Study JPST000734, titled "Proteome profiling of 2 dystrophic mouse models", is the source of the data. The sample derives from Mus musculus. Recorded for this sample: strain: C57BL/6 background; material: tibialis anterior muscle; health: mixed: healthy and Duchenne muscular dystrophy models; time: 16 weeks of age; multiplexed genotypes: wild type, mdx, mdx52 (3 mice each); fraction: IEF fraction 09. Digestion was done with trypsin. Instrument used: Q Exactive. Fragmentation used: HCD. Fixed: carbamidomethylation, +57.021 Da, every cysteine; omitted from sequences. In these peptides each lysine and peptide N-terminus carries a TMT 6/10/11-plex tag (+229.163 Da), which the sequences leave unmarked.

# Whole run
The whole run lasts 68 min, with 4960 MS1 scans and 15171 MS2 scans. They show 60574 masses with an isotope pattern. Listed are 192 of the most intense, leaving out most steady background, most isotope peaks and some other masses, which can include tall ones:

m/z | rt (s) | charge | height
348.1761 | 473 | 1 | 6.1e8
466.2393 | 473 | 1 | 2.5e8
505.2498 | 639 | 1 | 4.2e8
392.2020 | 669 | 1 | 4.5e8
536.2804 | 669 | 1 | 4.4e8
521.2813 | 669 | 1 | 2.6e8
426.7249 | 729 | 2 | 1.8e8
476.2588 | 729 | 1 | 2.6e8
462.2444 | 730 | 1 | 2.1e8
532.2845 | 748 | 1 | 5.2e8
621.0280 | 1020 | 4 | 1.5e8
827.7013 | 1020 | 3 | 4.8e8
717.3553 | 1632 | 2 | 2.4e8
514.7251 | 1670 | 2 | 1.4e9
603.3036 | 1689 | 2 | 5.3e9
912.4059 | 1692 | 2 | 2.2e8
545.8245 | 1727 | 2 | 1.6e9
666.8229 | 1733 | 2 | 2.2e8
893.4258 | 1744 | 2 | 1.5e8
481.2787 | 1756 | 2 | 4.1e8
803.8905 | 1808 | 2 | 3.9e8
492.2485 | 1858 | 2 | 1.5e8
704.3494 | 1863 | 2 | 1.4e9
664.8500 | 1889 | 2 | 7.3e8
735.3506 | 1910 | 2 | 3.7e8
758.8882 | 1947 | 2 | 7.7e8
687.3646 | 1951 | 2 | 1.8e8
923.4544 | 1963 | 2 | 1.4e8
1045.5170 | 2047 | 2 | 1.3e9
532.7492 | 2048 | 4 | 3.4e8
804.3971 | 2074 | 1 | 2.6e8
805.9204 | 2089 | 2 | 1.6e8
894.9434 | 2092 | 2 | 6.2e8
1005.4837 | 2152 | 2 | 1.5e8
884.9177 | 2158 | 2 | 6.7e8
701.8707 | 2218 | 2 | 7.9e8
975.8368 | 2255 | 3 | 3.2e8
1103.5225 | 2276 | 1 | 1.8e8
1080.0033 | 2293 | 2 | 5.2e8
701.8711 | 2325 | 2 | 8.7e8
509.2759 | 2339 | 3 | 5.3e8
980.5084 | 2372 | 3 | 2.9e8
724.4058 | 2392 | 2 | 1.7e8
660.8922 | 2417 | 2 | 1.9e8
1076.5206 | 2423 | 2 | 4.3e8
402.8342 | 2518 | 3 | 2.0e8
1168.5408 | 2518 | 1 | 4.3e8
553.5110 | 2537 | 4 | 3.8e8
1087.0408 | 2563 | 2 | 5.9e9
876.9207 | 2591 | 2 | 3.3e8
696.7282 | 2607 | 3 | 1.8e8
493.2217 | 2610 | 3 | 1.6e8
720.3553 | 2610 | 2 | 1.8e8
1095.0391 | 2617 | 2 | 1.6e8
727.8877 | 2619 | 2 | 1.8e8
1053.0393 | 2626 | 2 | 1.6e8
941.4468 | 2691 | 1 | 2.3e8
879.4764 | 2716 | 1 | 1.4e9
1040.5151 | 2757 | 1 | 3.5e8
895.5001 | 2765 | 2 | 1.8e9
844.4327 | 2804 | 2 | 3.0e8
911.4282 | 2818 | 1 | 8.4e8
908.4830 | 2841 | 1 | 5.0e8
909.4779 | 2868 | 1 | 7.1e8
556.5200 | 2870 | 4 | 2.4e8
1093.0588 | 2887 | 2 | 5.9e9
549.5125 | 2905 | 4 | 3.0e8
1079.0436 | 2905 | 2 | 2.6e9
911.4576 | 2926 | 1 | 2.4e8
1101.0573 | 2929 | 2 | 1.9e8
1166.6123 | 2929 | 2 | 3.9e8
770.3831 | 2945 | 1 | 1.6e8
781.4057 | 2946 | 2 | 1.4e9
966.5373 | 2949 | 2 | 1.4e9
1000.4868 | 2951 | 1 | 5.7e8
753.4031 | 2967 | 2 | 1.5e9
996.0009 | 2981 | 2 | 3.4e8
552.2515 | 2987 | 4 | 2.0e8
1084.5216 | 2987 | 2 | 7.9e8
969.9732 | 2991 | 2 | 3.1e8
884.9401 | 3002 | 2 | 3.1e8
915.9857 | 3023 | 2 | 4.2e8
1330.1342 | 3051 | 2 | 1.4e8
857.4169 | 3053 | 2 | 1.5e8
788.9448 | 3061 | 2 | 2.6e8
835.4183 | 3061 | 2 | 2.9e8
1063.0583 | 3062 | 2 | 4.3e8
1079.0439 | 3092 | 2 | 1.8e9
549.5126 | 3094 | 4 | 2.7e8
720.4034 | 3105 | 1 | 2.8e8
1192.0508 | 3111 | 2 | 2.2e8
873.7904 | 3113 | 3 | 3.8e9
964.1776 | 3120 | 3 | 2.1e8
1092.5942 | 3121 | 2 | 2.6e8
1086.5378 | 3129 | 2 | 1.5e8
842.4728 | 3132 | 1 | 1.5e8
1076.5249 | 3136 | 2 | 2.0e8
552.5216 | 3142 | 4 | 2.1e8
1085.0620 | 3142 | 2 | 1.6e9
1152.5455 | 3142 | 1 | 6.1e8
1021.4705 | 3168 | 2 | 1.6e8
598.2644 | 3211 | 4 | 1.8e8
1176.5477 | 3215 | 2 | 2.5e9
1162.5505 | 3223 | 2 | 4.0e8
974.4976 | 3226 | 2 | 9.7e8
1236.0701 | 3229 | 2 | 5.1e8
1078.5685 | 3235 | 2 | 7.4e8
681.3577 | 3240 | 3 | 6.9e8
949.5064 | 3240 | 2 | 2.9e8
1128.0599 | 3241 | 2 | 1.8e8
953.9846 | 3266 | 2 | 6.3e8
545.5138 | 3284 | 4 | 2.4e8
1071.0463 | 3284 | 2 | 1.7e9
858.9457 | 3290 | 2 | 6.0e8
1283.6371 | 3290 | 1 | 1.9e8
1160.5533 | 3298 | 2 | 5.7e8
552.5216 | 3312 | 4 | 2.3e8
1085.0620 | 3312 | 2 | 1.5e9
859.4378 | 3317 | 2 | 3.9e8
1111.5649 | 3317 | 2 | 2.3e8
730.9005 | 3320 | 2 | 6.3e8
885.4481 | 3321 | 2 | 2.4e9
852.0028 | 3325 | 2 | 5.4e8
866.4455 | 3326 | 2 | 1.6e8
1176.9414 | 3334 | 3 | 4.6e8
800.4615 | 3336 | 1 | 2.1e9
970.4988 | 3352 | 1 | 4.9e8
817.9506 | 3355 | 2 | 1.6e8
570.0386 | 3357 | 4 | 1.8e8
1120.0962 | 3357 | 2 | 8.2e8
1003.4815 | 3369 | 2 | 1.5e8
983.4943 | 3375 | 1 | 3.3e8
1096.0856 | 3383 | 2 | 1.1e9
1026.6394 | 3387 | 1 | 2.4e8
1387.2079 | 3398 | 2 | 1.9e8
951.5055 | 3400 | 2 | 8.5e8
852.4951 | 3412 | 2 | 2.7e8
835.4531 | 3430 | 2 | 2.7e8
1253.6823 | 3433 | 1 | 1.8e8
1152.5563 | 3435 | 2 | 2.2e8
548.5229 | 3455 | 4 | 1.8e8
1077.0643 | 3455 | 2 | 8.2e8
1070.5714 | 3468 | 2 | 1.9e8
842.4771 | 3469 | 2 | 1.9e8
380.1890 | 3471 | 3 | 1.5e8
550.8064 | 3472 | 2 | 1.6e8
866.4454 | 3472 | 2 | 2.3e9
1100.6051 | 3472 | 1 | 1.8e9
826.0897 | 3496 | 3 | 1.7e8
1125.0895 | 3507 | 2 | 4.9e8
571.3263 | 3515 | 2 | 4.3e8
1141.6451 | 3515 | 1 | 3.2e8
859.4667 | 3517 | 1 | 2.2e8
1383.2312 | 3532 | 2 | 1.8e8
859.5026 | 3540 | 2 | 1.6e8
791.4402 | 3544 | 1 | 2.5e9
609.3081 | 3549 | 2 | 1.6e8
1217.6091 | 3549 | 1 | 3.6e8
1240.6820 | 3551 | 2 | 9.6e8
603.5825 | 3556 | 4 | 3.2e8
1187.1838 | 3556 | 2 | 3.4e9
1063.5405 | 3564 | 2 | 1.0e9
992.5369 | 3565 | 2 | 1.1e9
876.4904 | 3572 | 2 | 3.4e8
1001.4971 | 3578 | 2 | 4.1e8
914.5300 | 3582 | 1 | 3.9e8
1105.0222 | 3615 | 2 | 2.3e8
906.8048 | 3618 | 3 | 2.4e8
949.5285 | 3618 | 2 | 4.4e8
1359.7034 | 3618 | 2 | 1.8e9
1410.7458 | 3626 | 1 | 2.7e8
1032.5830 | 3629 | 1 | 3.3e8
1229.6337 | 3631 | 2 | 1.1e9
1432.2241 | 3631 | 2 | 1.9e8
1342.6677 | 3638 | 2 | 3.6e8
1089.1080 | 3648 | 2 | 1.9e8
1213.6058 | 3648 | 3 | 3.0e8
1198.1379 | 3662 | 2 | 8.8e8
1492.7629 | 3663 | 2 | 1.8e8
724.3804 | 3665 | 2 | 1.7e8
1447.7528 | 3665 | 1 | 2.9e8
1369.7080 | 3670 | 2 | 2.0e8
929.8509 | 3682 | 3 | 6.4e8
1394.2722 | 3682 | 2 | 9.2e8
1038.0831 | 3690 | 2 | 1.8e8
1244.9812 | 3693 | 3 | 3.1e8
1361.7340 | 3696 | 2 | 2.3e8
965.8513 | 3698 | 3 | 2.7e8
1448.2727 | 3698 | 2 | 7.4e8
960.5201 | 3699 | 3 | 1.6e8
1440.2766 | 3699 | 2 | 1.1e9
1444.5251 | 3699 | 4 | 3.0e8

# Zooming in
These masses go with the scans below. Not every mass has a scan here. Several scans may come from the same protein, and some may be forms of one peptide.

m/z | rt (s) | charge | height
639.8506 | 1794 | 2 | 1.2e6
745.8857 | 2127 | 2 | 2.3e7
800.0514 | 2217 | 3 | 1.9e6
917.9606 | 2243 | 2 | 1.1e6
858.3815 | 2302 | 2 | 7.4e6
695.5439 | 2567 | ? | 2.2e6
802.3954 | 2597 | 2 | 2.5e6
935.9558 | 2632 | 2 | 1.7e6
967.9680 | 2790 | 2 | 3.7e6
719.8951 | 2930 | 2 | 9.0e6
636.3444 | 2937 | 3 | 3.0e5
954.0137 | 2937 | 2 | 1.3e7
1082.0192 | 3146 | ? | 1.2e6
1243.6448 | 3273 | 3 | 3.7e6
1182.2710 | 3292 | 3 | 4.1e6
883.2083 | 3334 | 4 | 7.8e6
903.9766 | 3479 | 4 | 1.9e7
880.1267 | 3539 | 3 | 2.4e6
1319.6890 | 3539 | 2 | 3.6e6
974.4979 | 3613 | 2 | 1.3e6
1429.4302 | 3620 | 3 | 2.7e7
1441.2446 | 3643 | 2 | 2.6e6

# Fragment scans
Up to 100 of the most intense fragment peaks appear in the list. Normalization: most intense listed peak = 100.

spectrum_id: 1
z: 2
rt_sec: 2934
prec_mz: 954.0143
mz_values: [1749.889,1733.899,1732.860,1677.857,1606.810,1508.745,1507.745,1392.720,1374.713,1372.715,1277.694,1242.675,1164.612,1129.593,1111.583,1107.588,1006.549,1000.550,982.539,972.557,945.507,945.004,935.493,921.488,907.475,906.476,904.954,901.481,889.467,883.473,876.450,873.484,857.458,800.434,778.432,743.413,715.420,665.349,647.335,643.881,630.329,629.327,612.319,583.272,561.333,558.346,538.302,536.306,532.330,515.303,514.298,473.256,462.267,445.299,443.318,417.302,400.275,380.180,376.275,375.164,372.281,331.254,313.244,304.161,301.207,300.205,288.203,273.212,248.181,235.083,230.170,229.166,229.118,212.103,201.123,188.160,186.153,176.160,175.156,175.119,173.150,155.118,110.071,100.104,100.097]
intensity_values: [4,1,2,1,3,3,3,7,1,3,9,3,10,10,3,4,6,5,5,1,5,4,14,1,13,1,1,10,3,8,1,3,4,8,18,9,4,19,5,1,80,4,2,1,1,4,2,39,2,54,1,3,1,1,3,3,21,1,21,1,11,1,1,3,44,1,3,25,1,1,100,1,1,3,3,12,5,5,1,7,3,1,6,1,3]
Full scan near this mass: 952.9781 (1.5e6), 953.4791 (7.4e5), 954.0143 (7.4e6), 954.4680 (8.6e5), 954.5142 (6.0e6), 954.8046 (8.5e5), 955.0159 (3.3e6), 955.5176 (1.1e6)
Interpretation: AVN(+0.98)DLGTVEIECK [confident, 99%]
Source protein: Myosin-binding protein C, slow-type (Mybpc1, Q6P6L5)
Marked peaks: y1 376.275, y2 536.306, y3 665.349, y4 778.432, y5 907.475, y6 1006.549, y7 1107.588, y8 1164.612, y9 1277.694, y10 1392.720, y11 1507.745, y12 1606.810, b1 301.207, b2 400.275, b3 515.303, b4 630.329, b5 743.413, b6 800.434, b7 901.481, b8 1000.550, b9 1129.593, b10 1242.675, y3-18 647.335, y5-18 889.467, y10-18 1374.713, b4-18 612.319, b7-18 883.473, b8-18 982.539, b9-18 1111.583, a1 273.212, a2 372.281, a5 715.420, a7 873.484, a8 972.557, precursor-18^2 945.004, precursor-17^2 945.507, internal TV 201.123, internal DL 229.118, whole tag 230.170, y11 M+1 1508.745

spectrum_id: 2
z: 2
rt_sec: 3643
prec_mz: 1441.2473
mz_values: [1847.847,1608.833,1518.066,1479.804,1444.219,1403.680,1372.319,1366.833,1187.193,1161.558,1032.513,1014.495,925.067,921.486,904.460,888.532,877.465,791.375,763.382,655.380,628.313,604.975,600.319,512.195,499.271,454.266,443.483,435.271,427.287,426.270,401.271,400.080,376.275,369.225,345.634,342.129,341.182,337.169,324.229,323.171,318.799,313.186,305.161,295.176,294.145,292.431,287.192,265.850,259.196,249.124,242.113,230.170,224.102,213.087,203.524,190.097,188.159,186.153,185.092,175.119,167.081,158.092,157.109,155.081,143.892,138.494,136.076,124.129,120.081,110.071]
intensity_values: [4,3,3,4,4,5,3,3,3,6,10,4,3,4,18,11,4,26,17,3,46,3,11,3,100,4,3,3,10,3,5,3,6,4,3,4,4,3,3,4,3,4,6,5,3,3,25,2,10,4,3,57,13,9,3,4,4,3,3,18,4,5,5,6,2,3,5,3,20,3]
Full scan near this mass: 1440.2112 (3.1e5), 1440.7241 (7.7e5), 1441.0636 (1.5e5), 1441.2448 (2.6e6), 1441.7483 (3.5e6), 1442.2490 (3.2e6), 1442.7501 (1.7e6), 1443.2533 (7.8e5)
Interpretation: GPN(+0.98)EYIQEIEFENLSPGSVIIFR [confident, 98%]
Source protein: Glycogen debranching enzyme (Agl, F8VPN4)
Marked peaks: y1 175.119, y3 435.271, y8 888.532, b1 287.192, b3 499.271, b4 628.313, b5 791.375, b6 904.460, b7 1032.513, b8 1161.558, b10 1403.680, y1-18 157.109, y1-17 158.092, y2-17 305.161, a1 259.196, a4 600.319, a5 763.382, internal PG 155.081, internal SP-18 167.081, internal SP 185.092, internal PN(+0.98) 213.087, internal SPG-18 224.102, internal SPG 242.113, internal PGSV 341.182, internal PN(+0.98)E 342.129, internal PGSVI 454.266, imm. F 120.081, imm. Y 136.076, whole tag 230.170

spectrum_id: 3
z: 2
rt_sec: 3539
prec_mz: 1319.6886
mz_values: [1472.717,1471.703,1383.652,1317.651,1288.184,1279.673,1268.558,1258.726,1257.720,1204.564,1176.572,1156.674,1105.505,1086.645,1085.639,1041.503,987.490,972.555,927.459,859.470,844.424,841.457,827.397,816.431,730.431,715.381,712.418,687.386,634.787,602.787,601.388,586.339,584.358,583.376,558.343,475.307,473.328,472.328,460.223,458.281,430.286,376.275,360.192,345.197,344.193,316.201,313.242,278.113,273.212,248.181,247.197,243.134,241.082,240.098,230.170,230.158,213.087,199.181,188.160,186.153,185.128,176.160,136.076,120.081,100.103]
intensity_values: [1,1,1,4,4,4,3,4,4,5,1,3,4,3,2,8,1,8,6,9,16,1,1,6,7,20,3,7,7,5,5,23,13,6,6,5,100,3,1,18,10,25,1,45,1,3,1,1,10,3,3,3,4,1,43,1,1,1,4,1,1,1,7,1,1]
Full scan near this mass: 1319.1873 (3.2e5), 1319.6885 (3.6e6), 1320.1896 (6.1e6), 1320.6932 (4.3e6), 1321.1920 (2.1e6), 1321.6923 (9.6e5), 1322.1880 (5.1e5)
Interpretation: DLQEEM(+15.99)NYITAIIEEQPK [confident, 99%]
Source protein: Protein farnesyltransferase/geranylgeranyltransferase type-1 subunit alpha (Fnta, Q61239)
Marked peaks: y1 376.275, y2 473.328, y3 601.388, y4 730.431, y5 859.470, y6 972.555, y7 1085.639, y8 1156.674, y9 1257.720, b1 345.197, b2 458.281, b3 586.339, b4 715.381, b5 844.424, b7 1105.505, b8 1268.558, y3-18 583.376, y3-17 584.358, y4-18 712.418, y5-18 841.457, b5-17 827.397, b6-64 927.459, b7-64 1041.503, b8-64 1204.564, b9-64 1317.651, a2 430.286, a3 558.343, a4 687.386, a5 816.431, internal AI 185.128, internal IE 243.134, internal NY 278.113, imm. Y 136.076, whole tag 230.170, y7 M+1 1086.645, y9 M+1 1258.726

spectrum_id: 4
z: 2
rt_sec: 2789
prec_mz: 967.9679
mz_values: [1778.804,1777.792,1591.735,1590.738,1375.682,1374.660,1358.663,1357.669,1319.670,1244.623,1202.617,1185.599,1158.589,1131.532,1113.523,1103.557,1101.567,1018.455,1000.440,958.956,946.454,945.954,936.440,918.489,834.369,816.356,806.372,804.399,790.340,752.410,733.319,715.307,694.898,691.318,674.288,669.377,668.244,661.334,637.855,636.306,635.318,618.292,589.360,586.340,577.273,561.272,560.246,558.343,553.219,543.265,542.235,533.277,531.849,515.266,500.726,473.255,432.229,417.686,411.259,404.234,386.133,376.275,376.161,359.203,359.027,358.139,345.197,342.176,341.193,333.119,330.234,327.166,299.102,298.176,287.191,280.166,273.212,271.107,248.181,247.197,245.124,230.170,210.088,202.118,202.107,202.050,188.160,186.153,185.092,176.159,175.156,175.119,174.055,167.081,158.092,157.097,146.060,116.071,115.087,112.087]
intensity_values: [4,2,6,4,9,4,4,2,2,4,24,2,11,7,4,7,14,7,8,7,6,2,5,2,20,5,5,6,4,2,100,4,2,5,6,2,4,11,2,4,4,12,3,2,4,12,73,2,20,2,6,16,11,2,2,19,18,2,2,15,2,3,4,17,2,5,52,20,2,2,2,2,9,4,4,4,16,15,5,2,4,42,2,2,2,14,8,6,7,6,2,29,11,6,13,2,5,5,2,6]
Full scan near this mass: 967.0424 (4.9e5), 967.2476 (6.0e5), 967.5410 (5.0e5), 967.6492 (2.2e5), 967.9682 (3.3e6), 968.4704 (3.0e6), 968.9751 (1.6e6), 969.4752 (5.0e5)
Interpretation: DSEGDTPSLINW(+31.99)PSR [fairly confident, 90%]
Source protein: Supervillin (Svil, Q8K4L3)
Marked peaks: y1 175.119, y3 359.203, y4 577.273, y5 691.318, y6 804.399, y9 1101.567, y10 1202.617, y12 1374.660, y14 1590.738, b1 345.197, b2 432.229, b3 561.272, b4 618.292, b5 733.319, b6 834.369, b8 1018.455, b9 1131.532, b10 1244.623, b11 1358.663, y1-17 158.092, y2-17 245.124, y3-18 341.193, y3-17 342.176, y4-17 560.246, y5-17 674.288, y10-17 1185.599, b3-18 543.265, b5-18 715.307, b6-18 816.356, b8-18 1000.440, b9-18 1113.523, a2 404.234, a3 533.277, a6 806.372, precursor-18^2 958.956, internal PS-28 157.097, internal PS-18 167.081, internal PS 185.092, internal PSL-18 280.166, internal PSL 298.176, internal NW(+31.99) 333.119, internal PSLI 411.259, imm. R-17 112.087, whole tag 230.170, y14 M+1 1591.735

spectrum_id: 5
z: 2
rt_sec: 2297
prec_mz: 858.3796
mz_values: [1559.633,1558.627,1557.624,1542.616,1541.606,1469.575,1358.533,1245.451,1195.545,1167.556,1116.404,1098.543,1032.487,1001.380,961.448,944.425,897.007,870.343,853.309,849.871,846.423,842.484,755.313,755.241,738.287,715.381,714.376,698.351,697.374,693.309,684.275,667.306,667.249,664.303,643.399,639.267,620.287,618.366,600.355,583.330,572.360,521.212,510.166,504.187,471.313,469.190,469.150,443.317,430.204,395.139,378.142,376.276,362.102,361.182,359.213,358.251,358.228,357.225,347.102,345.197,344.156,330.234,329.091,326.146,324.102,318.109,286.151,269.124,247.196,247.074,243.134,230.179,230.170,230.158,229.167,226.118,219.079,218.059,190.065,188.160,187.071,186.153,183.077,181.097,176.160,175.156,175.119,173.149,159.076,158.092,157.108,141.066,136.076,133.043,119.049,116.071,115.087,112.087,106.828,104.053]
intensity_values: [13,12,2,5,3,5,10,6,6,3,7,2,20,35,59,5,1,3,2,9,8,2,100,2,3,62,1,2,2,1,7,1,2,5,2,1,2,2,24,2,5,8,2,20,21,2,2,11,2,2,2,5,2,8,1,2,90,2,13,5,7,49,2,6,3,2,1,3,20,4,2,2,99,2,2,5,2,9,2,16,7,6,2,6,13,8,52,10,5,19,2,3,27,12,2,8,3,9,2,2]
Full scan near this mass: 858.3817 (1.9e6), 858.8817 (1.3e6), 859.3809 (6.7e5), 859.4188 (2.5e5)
Interpretation: QLEDMN(+0.98)AYCGER [confident, 99%]
Source protein: Myosin-binding protein C, slow-type (Mybpc1, Q6P6L5)
Marked peaks: y1 175.119, y3 361.182, y4 521.212, y5 684.275, y6 755.313, y7 870.343, y8 1001.380, y9 1116.404, y10 1245.451, y11 1358.533, b1 358.228, b2 471.313, b3 600.355, b4 715.381, b5 846.423, b6 961.448, b7 1032.487, b8 1195.545, y1-18 157.108, y1-17 158.092, y2-18 286.151, y3-17 344.156, y4-17 504.187, y5-17 667.249, y6-17 738.287, y7-17 853.309, b3-17 583.330, b4-18 697.374, b4-17 698.351, b6-17 944.425, a1 330.234, a2 443.317, a3 572.360, a8 1167.556, precursor-17^2 849.871, internal N(+0.98)A-28 159.076, internal N(+0.98)A 187.071, internal CG-28 190.065, internal CG 218.059, internal DM-28 219.079, internal LE 243.134, internal DM 247.074, internal MN(+0.98)A 318.109, internal YC 324.102, internal CGE-18 329.091, internal CGE 347.102, internal DMN(+0.98) 362.102, internal AYC 395.139, internal N(+0.98)AYC 510.166, imm. M 104.053, imm. R-17 112.087, imm. C(cam) 133.043, imm. Y 136.076, whole tag 230.170

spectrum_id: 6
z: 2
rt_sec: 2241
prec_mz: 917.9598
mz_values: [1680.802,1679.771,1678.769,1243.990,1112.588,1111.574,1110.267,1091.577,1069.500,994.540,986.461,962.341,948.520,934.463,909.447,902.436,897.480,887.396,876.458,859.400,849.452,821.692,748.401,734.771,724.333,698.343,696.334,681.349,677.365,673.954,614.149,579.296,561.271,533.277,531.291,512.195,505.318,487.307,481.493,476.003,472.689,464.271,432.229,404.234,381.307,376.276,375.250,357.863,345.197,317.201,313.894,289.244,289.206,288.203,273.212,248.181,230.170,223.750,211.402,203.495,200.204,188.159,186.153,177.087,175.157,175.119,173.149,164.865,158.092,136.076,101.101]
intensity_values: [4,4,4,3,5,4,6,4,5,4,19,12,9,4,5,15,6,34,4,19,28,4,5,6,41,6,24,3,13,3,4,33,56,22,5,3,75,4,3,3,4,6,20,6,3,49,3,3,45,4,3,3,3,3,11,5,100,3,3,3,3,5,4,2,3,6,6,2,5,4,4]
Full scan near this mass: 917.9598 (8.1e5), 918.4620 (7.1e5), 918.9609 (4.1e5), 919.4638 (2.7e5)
Interpretation: DSEYYVTAGDEK [confident, 99%]
Source protein: Myosin-binding protein C, slow-type (Mybpc1, Q6P6L5)
Marked peaks: y1 376.276, y2 505.318, y4 677.365, y5 748.401, y6 849.452, y7 948.520, y8 1111.574, b1 345.197, b2 432.229, b3 561.271, b4 724.333, b5 887.396, b6 986.461, y2-18 487.307, b7-18 1069.500, a1 317.201, a2 404.234, a3 533.277, a4 696.334, a5 859.400, precursor-17^2 909.447, imm. Y 136.076, whole tag 230.170

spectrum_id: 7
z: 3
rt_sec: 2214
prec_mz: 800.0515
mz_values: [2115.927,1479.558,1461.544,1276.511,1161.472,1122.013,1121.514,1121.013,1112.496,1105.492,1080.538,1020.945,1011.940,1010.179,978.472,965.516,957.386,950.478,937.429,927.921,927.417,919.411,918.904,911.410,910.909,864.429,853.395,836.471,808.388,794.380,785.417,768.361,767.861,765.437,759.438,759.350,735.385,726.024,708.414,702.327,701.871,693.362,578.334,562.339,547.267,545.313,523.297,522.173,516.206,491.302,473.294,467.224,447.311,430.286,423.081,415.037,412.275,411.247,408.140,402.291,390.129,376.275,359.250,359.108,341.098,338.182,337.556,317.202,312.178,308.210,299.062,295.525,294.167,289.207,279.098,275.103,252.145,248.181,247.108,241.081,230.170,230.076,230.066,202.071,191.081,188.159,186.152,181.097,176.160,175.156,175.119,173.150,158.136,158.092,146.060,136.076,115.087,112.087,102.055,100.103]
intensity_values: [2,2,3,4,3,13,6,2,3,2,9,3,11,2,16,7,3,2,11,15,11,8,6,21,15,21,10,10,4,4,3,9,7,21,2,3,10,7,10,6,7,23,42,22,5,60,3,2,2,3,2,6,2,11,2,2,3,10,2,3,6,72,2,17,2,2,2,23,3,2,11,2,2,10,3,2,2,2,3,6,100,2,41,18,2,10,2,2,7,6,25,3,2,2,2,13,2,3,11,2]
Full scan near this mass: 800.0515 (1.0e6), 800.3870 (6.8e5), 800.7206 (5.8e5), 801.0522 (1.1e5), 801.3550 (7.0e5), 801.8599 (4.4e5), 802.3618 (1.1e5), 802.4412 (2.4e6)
Interpretation: SLDW(+3.99)ENPTEREDDSDK [fairly confident, 90%]
Source protein: Glycogen debranching enzyme (Agl, F8VPN4)
Marked peaks: y1 376.275, y2 491.302, y3 578.334, y4 693.362, y5 808.388, y6 937.429, y7^2 547.267, y11^2 767.861, y13^2 927.417, b1 317.202, b2 430.286, b3 545.313, b4 735.385, b5 864.429, b6 978.472, b12^2 853.395, b13^2 910.909, b15^2 1011.940, y1-17 359.250, y2-18 473.294, y4-18^2 338.182, y6-18 919.411, y10-17^2 702.327, y11-17^2 759.350, y13-17^2 918.904, b2-18 412.275, a1 289.207, a2 402.291, a6 950.478, precursor-17^3 794.380, internal REDD 516.206, imm. E 102.055, imm. R-17 112.087, whole tag 230.170, y11^2 M+1 768.361, b13^2 M+1 911.410, y13^2 M+1 927.921

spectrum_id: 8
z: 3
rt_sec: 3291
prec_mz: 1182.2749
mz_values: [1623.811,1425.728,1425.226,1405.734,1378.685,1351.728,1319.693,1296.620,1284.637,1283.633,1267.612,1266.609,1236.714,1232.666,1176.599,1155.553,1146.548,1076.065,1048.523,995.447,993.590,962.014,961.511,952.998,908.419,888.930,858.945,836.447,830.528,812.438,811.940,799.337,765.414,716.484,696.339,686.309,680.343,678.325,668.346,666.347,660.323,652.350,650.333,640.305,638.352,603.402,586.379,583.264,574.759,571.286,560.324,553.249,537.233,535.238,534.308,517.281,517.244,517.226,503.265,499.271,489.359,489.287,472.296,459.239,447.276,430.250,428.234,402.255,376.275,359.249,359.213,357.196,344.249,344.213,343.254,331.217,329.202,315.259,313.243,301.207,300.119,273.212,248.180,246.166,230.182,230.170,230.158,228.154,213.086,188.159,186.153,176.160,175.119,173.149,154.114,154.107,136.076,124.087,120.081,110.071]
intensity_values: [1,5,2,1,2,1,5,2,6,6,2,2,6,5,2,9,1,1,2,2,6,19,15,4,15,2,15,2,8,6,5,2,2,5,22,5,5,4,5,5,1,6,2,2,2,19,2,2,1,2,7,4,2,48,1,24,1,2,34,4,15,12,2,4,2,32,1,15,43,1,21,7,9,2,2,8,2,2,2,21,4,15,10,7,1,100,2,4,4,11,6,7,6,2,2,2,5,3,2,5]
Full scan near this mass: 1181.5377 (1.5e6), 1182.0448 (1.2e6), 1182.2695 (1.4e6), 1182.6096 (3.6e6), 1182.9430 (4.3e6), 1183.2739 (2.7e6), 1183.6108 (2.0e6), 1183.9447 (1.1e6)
Interpretation: AESYP(+15.99)DSSTLVIDVAERDDSGVYNINLK [doubtful, 35%]; else other [leaning, 65%]
Source protein: Myosin-binding protein C, slow-type (Mybpc1, Q6P6L5), if the peptide is right
Marked peaks: y1 376.275, y2 489.359, y3 603.402, y4 716.484, y5 830.528, y6 993.590, y9 1236.714, y12^2 811.940, y15^2 961.511, b1 301.207, b2 430.250, b3 517.281, b4 680.343, b6 908.419, b7 995.447, b10 1296.620, y1-17 359.249, y3-17 586.379, y15-17^2 952.998, b3-18 499.271, b19-17^2 1146.548, b22-18^2 1267.612, a1 273.212, a2 402.255, a3 489.287, a4 652.350, precursor-17^3 1176.599, imm. Y 136.076, whole tag 230.170, y12^2 M+1 812.438, y15^2 M+1 962.014

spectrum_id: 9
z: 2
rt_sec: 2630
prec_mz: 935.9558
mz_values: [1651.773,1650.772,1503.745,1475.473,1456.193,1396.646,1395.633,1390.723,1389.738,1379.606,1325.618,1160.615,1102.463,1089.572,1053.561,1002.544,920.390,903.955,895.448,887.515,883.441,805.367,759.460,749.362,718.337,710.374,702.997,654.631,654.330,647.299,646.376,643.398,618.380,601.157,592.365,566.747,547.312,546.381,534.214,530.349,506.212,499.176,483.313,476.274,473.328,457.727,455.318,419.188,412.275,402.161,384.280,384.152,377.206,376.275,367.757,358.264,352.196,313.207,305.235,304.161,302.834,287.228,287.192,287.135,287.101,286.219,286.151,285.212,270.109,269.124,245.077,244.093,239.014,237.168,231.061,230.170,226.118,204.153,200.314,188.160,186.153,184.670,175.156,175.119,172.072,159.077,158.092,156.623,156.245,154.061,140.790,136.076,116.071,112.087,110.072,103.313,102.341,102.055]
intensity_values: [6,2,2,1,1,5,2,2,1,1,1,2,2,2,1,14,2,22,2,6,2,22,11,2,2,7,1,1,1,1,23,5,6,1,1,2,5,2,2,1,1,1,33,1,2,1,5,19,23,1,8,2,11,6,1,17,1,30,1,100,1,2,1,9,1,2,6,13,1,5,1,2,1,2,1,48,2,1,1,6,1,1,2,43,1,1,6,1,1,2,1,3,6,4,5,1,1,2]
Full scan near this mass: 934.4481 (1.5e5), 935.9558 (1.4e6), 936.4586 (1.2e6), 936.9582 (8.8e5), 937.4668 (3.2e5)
Interpretation: M(+15.99)VAYLQDSALDDER [confident, 99%]
Source protein: GRB10-interacting GYF protein 2 (Gigyf2, Q6Y7W8)
Marked peaks: y1 175.119, y2 304.161, y3 419.188, y4 534.214, y5 647.299, y6 718.337, y7 805.367, y8 920.390, y12 1395.633, b1 377.206, b2 476.274, b3 547.312, b4 710.374, y1-17 158.092, y2-18 286.151, y2-17 287.135, y3-17 402.161, b2-64 412.275, b3-64 483.313, b4-64 646.376, b5-64 759.460, b6-64 887.515, b7-64 1002.544, b8-64 1089.572, b9-64 1160.615, b12-64 1503.745, precursor-64^2 903.955, imm. E 102.055, imm. R-17 112.087, imm. Y 136.076, whole tag 230.170

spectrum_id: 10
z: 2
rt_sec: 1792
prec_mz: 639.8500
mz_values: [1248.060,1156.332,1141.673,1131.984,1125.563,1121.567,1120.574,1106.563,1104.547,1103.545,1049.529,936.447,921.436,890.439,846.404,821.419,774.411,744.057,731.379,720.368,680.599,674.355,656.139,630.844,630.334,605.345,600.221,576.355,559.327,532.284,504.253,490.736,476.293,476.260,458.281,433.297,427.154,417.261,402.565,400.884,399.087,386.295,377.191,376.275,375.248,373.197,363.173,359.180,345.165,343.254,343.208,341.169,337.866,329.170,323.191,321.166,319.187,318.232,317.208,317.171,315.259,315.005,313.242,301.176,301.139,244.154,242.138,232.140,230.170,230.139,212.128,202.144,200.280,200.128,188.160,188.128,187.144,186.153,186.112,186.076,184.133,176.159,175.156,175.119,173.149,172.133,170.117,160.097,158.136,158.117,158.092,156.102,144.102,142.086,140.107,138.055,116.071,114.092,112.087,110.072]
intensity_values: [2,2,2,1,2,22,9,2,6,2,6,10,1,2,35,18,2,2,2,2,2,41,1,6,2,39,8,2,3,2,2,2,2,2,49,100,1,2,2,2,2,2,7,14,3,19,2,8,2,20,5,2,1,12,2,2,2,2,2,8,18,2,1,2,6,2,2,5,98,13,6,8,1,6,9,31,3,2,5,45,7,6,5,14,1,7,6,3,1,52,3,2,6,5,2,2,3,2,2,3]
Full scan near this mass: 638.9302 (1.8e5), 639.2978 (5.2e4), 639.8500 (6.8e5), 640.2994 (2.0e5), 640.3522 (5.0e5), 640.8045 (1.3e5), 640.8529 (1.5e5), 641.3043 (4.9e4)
Interpretation: LDTDGDGK [confident, 99%]
Source protein: Calmodulin-4 (Calm4, Q9JM83)
Marked peaks: y1 376.275, y2 433.297, y4 605.345, y5 720.368, y6 821.419, y7 936.447, b1 343.254, b2 458.281, b3 559.327, b4 674.355, b5 731.379, b6 846.404, a1 315.259, precursor-18^2 630.844, whole tag 230.170

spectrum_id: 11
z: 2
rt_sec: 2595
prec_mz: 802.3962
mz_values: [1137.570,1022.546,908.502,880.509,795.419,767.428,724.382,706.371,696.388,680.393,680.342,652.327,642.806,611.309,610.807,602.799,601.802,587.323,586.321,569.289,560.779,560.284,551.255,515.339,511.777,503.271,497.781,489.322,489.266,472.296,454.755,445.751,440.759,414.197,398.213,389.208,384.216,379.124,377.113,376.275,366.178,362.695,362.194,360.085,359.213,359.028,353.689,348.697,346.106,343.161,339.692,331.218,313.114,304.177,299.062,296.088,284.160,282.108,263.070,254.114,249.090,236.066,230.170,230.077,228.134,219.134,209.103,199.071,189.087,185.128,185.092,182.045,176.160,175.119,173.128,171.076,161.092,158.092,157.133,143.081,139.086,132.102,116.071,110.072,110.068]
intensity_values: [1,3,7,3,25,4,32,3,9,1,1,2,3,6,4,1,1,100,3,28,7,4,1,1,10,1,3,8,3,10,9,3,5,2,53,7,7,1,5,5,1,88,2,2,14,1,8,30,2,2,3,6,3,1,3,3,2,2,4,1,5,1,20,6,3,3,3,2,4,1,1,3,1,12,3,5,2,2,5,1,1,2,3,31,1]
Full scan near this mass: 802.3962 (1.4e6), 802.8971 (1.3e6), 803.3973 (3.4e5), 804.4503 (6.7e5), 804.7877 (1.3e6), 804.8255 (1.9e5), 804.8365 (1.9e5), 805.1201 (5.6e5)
Interpretation: ELDHALNDM(+15.99)TSI [confident, 99%]
Source protein: Tropomyosin alpha-1 chain (Tpm1, P58771) (or a close relative)
Marked peaks: y1 132.102, y2 219.134, b1 359.213, b2 472.296, b3 587.323, b4 724.382, b5 795.419, b6 908.502, b6^2 454.755, b7 1022.546, b7^2 511.777, b8 1137.570, b8^2 569.289, b9^2 642.806, b4-18 706.371, b6-18^2 445.751, b8-18^2 560.284, b8-17^2 560.779, a1 331.218, a4 696.388, a5 767.428, a6 880.509, internal AL-28 157.133, internal TS-28 161.092, internal TS-18 171.076, internal AL 185.128, internal TS 189.087, internal HA 209.103, internal LN 228.134, internal ND 230.077, internal M(+15.99)T 249.090, internal DM(+15.99) 263.070, internal LND 343.161, internal LDH 366.178, internal NDM(+15.99) 377.113, internal ALND 414.197, imm. H 110.072, whole tag 230.170

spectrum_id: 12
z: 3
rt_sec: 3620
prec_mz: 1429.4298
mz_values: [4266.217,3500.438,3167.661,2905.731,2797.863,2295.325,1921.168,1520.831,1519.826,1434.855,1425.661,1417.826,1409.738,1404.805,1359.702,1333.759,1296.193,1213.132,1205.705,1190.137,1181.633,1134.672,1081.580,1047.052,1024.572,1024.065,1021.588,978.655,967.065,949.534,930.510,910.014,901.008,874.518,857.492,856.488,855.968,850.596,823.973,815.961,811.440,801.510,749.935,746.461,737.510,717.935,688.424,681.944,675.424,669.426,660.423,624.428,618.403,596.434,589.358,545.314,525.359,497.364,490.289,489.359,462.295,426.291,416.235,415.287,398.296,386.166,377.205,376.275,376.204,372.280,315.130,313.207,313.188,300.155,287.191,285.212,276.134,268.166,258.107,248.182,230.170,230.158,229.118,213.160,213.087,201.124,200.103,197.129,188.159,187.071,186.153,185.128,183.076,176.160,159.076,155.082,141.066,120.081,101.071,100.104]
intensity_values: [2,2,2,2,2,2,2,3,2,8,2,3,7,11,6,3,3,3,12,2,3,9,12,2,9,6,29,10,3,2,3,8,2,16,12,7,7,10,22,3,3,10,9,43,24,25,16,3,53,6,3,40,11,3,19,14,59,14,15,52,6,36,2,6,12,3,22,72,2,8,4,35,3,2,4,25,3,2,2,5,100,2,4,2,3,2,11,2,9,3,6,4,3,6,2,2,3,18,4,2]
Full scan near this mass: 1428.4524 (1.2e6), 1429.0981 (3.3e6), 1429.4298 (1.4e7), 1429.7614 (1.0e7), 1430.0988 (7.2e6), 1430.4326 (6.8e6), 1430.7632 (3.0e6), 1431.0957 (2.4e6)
Interpretation: M(+15.99)LVVLLQANRDPDTAIDDAQVELDAQALFQAGELK at M+1 [confident, 99%]
Source protein: Annexin A5 (Anxa5, P48036)
Marked peaks: y1 376.275, y2 489.359, y3 618.403, y4 675.424, y5 746.461, y6 874.518, y7 1021.588, y8 1134.672, y9 1205.705, y10 1333.759, y11 1404.805, y12 1519.826, b1 377.205, b2 490.289, b3 589.358, b4 688.424, b5 801.510, b11^2 749.935, b13^2 855.968, b20^2 1213.132, y6-17 857.492, b2-64 426.291, b3-64 525.359, b4-64 624.428, b5-64 737.510, b6-64 850.596, b7-64 978.655, b11-64 1434.855, a2 462.295, internal DA-28 159.076, internal AI 185.128, internal DA 187.071, internal QA 200.103, internal ID-28 201.124, internal DP 213.087, internal LV 213.160, internal ID 229.118, internal AGE 258.107, internal FQ 276.134, internal AID 300.155, internal LQA 313.188, internal DAQ 315.130, internal DAQA 386.166, imm. Q 101.071, imm. F 120.081, whole tag 230.170, y12 M+1 1520.831

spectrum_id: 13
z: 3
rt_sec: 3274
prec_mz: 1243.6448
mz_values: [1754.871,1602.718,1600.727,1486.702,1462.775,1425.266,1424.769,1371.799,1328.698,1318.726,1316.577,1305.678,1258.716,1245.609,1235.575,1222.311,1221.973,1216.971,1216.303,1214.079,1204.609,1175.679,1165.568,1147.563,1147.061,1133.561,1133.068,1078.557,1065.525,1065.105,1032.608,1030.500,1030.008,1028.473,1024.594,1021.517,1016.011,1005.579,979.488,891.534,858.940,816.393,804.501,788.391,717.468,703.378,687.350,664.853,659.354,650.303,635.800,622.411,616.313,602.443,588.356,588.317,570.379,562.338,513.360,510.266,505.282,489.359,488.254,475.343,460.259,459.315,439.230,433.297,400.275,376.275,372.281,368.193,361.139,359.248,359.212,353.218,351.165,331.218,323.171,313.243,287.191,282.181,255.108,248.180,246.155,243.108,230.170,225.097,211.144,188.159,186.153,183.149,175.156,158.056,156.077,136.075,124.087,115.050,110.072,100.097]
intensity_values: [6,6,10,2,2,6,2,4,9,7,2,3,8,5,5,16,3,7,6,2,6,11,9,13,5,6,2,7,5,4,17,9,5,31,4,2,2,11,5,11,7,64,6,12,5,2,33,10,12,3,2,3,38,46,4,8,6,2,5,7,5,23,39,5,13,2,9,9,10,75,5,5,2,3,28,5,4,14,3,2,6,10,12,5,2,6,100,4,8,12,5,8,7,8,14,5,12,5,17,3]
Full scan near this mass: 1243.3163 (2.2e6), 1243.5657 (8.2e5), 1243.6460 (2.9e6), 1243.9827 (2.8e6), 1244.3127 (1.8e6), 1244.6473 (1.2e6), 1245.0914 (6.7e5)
Interpretation: EEQAEPDGTEVADKTAYLM(+15.99)GLNSSDLLK at M+1 [confident, 99%]
Source protein: Myosin-3 (Myh3, P13541)
Marked peaks: y1 376.275, y2 489.359, y3 602.443, y4 717.468, y5 804.501, y6 891.534, y7 1005.579, y9 1175.679, b1 359.212, b2 488.254, b3 616.313, b4 687.350, b5 816.393, b7 1028.473, b13 1600.727, b14^2 979.488, b15^2 1030.008, b16^2 1065.525, b17^2 1147.061, y1-17 359.248, y10-64 1258.716, y10-17 1305.678, y11-64 1371.799, a1 331.218, a2 460.259, a3 588.317, a4 659.354, precursor-64^3 1221.973, internal KT 459.315, imm. Y 136.075, whole tag 230.170, b17^2 M+1 1147.563, precursor-64^3 M+1 1222.311

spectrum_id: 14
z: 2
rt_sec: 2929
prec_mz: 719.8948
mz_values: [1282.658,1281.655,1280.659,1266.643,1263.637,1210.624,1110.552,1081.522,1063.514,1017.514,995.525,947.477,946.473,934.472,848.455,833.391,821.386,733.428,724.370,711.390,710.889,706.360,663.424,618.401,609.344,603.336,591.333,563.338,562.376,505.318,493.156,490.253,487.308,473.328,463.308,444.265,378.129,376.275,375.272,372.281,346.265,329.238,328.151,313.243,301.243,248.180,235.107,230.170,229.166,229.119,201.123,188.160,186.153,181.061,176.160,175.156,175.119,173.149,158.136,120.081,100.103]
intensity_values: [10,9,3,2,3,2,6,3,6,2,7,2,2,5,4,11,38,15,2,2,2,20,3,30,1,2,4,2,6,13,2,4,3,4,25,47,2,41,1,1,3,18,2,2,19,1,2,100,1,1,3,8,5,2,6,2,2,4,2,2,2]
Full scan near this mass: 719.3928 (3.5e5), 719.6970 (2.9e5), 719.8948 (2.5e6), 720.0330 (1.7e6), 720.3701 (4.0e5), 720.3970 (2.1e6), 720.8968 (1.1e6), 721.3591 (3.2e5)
Interpretation: VDFDDIQ(+0.98)K [confident, 99%]
Source protein: Troponin T, fast skeletal muscle (Tnnt3, Q9QZ47)
Marked peaks: y1 376.275, y2 505.318, y3 618.401, y4 733.428, y5 848.455, y6 995.525, y7 1110.552, b1 329.238, b2 444.265, b3 591.333, b4 706.360, b5 821.386, b6 934.472, b7 1063.514, y2-18 487.308, a1 301.243, a3 563.338, precursor-18^2 710.889, internal DI-28 201.123, internal DI 229.119, internal DFD 378.129, internal DFDD 493.156, imm. F 120.081, whole tag 230.170, precursor-18^2 M+1 711.390

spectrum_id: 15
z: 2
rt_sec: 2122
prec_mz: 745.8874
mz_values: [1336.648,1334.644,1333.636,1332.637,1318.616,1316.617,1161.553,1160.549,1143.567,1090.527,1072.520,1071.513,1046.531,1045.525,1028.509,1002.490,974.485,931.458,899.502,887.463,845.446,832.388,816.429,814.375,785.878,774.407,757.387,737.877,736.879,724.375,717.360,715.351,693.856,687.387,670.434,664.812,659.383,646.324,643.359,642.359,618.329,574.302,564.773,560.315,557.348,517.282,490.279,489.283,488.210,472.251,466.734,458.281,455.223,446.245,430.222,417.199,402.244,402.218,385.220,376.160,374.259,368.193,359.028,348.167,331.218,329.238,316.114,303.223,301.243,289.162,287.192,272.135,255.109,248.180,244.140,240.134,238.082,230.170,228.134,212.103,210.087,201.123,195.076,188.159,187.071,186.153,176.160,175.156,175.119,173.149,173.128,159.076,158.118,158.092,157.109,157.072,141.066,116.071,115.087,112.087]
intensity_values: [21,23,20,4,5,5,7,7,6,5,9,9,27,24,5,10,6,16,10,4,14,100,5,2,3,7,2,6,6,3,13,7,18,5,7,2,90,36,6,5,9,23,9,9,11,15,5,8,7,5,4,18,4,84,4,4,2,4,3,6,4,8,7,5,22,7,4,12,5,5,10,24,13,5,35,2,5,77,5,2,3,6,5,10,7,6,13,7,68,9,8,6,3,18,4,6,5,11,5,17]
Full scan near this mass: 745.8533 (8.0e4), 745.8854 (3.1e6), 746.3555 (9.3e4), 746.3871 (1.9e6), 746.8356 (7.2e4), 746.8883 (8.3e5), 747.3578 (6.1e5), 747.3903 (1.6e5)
Interpretation: TDAEADVASLNR [confident, 99%]
Source protein: Tropomyosin alpha-1 chain (Tpm1, P58771) (or a close relative)
Marked peaks: y1 175.119, y2 289.162, y3 402.244, y5 560.315, y6 659.383, y7 774.407, y8 845.446, y9 974.485, y10 1045.525, y11 1160.549, b1 331.218, b2 446.245, b3 517.282, b4 646.324, b5 717.360, b6 832.388, b7 931.458, b8 1002.490, y1-18 157.109, y1-17 158.092, y2-17 272.135, y3-17 385.220, y4-17 472.251, y6-17 642.359, y7-17 757.387, y10-17 1028.509, b6-18 814.375, b9-18 1071.513, a1 303.223, a4 618.329, precursor-18^2 736.879, internal AS-18 141.066, internal AS 159.076, internal SL-28 173.128, internal DA 187.071, internal SL 201.123, internal LN 228.134, internal DAE 316.114, imm. R-17 112.087, whole tag 230.170, y10 M+1 1046.531, b9-18 M+1 1072.520, y11 M+1 1161.553

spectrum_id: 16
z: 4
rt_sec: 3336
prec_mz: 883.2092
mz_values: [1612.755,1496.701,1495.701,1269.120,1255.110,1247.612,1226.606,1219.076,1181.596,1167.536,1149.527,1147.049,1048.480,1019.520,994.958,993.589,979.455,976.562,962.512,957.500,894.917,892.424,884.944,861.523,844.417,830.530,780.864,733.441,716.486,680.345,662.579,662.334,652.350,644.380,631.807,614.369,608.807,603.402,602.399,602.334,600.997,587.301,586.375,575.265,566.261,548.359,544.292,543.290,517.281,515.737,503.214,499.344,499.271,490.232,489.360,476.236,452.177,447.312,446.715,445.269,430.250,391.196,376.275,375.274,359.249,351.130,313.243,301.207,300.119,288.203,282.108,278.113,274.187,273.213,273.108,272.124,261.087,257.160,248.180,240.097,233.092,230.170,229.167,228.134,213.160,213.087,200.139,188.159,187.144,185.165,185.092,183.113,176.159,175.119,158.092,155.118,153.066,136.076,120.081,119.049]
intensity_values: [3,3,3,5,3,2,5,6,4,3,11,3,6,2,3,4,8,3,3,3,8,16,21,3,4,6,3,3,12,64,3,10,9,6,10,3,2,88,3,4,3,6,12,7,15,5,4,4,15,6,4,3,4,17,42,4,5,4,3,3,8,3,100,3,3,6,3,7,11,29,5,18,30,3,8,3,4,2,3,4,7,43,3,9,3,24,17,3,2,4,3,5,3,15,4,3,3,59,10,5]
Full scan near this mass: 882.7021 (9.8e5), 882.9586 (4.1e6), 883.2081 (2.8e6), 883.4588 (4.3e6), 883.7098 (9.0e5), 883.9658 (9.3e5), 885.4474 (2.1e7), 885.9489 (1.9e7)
Interpretation: AESYPDSSTLVIDVAERDDSGVYNINLK at M+1 [confident, 99%]
Source protein: Myosin-binding protein C, slow-type (Mybpc1, Q6P6L5)
Marked peaks: y1 376.275, y2 489.360, y3 603.402, y4 716.486, y5 830.530, y6 993.589, b1 301.207, b2 430.250, b3 517.281, b4 680.345, b6 892.424, b7 979.455, b9 1167.536, b19^2 1147.049, b21^2 1219.076, y1-17 359.249, y3-17 586.375, y6-17 976.562, b3-18 499.271, b4-18 662.334, b8-18 1048.480, b9-18 1149.527, a1 273.213, a4 652.350, internal PD-28 185.092, internal LV-28 185.165, internal NI-28 200.139, internal PD 213.087, internal LV 213.160, internal NI 228.134, internal YN 278.113, internal PDS-18 282.108, internal PDS 300.119, internal YNI 391.196, imm. Y 136.076, whole tag 230.170

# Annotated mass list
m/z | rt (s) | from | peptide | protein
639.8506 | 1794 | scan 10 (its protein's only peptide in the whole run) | LDTDGDGK | Calm4 (rests on one peptide)
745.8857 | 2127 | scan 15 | TDAEADVASLNR | Tpm1 (or a close relative)
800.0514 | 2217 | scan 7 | SLDW(+3.99)ENPTEREDDSDK | Agl
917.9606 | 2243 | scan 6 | DSEYYVTAGDEK | Mybpc1
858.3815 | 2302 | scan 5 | QLEDMN(+0.98)AYCGER | Mybpc1
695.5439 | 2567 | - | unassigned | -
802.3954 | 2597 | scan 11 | ELDHALNDM(+15.99)TSI | Tpm1 (or a close relative)
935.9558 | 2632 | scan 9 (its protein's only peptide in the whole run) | M(+15.99)VAYLQDSALDDER | Gigyf2 (rests on one peptide)
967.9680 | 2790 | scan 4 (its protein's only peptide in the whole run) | DSEGDTPSLINW(+31.99)PSR | Svil (rests on one peptide)
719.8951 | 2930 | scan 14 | VDFDDIQ(+0.98)K | Tnnt3
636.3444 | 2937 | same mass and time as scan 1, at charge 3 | AVN(+0.98)DLGTVEIECK | Mybpc1
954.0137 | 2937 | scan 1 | AVN(+0.98)DLGTVEIECK | Mybpc1
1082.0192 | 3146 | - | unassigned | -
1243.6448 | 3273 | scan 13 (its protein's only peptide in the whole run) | EEQAEPDGTEVADKTAYLM(+15.99)GLNSSDLLK at M+1 | Myh3 (rests on one peptide)
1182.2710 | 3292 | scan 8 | AESYP(+15.99)DSSTLVIDVAERDDSGVYNINLK (only a guess) | Mybpc1, if the peptide is right
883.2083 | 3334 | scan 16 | AESYPDSSTLVIDVAERDDSGVYNINLK at M+1 | Mybpc1
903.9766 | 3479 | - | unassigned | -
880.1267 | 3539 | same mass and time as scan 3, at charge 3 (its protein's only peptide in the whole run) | DLQEEM(+15.99)NYITAIIEEQPK | Fnta (rests on one peptide)
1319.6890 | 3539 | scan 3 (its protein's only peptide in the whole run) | DLQEEM(+15.99)NYITAIIEEQPK | Fnta (rests on one peptide)
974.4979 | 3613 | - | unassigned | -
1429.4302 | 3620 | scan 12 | M(+15.99)LVVLLQANRDPDTAIDDAQVELDAQALFQAGELK at M+1 | Anxa5
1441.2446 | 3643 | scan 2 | GPN(+0.98)EYIQEIEFENLSPGSVIIFR | Agl

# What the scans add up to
- Scans 1, 5, 6 and 16: 4 peptides of Myosin-binding protein C, slow-type (Mybpc1, Q6P6L5). These scans cover residues 320-331, 348-359, 576-603 and 1104-1116 of its 1124 residues. Scan 8 may belong here too.
- Scans 2 and 7: 2 peptides of Glycogen debranching enzyme (Agl, F8VPN4). These scans cover residues 64-79 and 827-849 of its 1532 residues.
- Scans 11 and 15: 2 peptides of Tropomyosin alpha-1 chain (Tpm1, P58771). These scans cover residues 79-90 and 273-284 of its 284 residues. Each could also come from a close relative.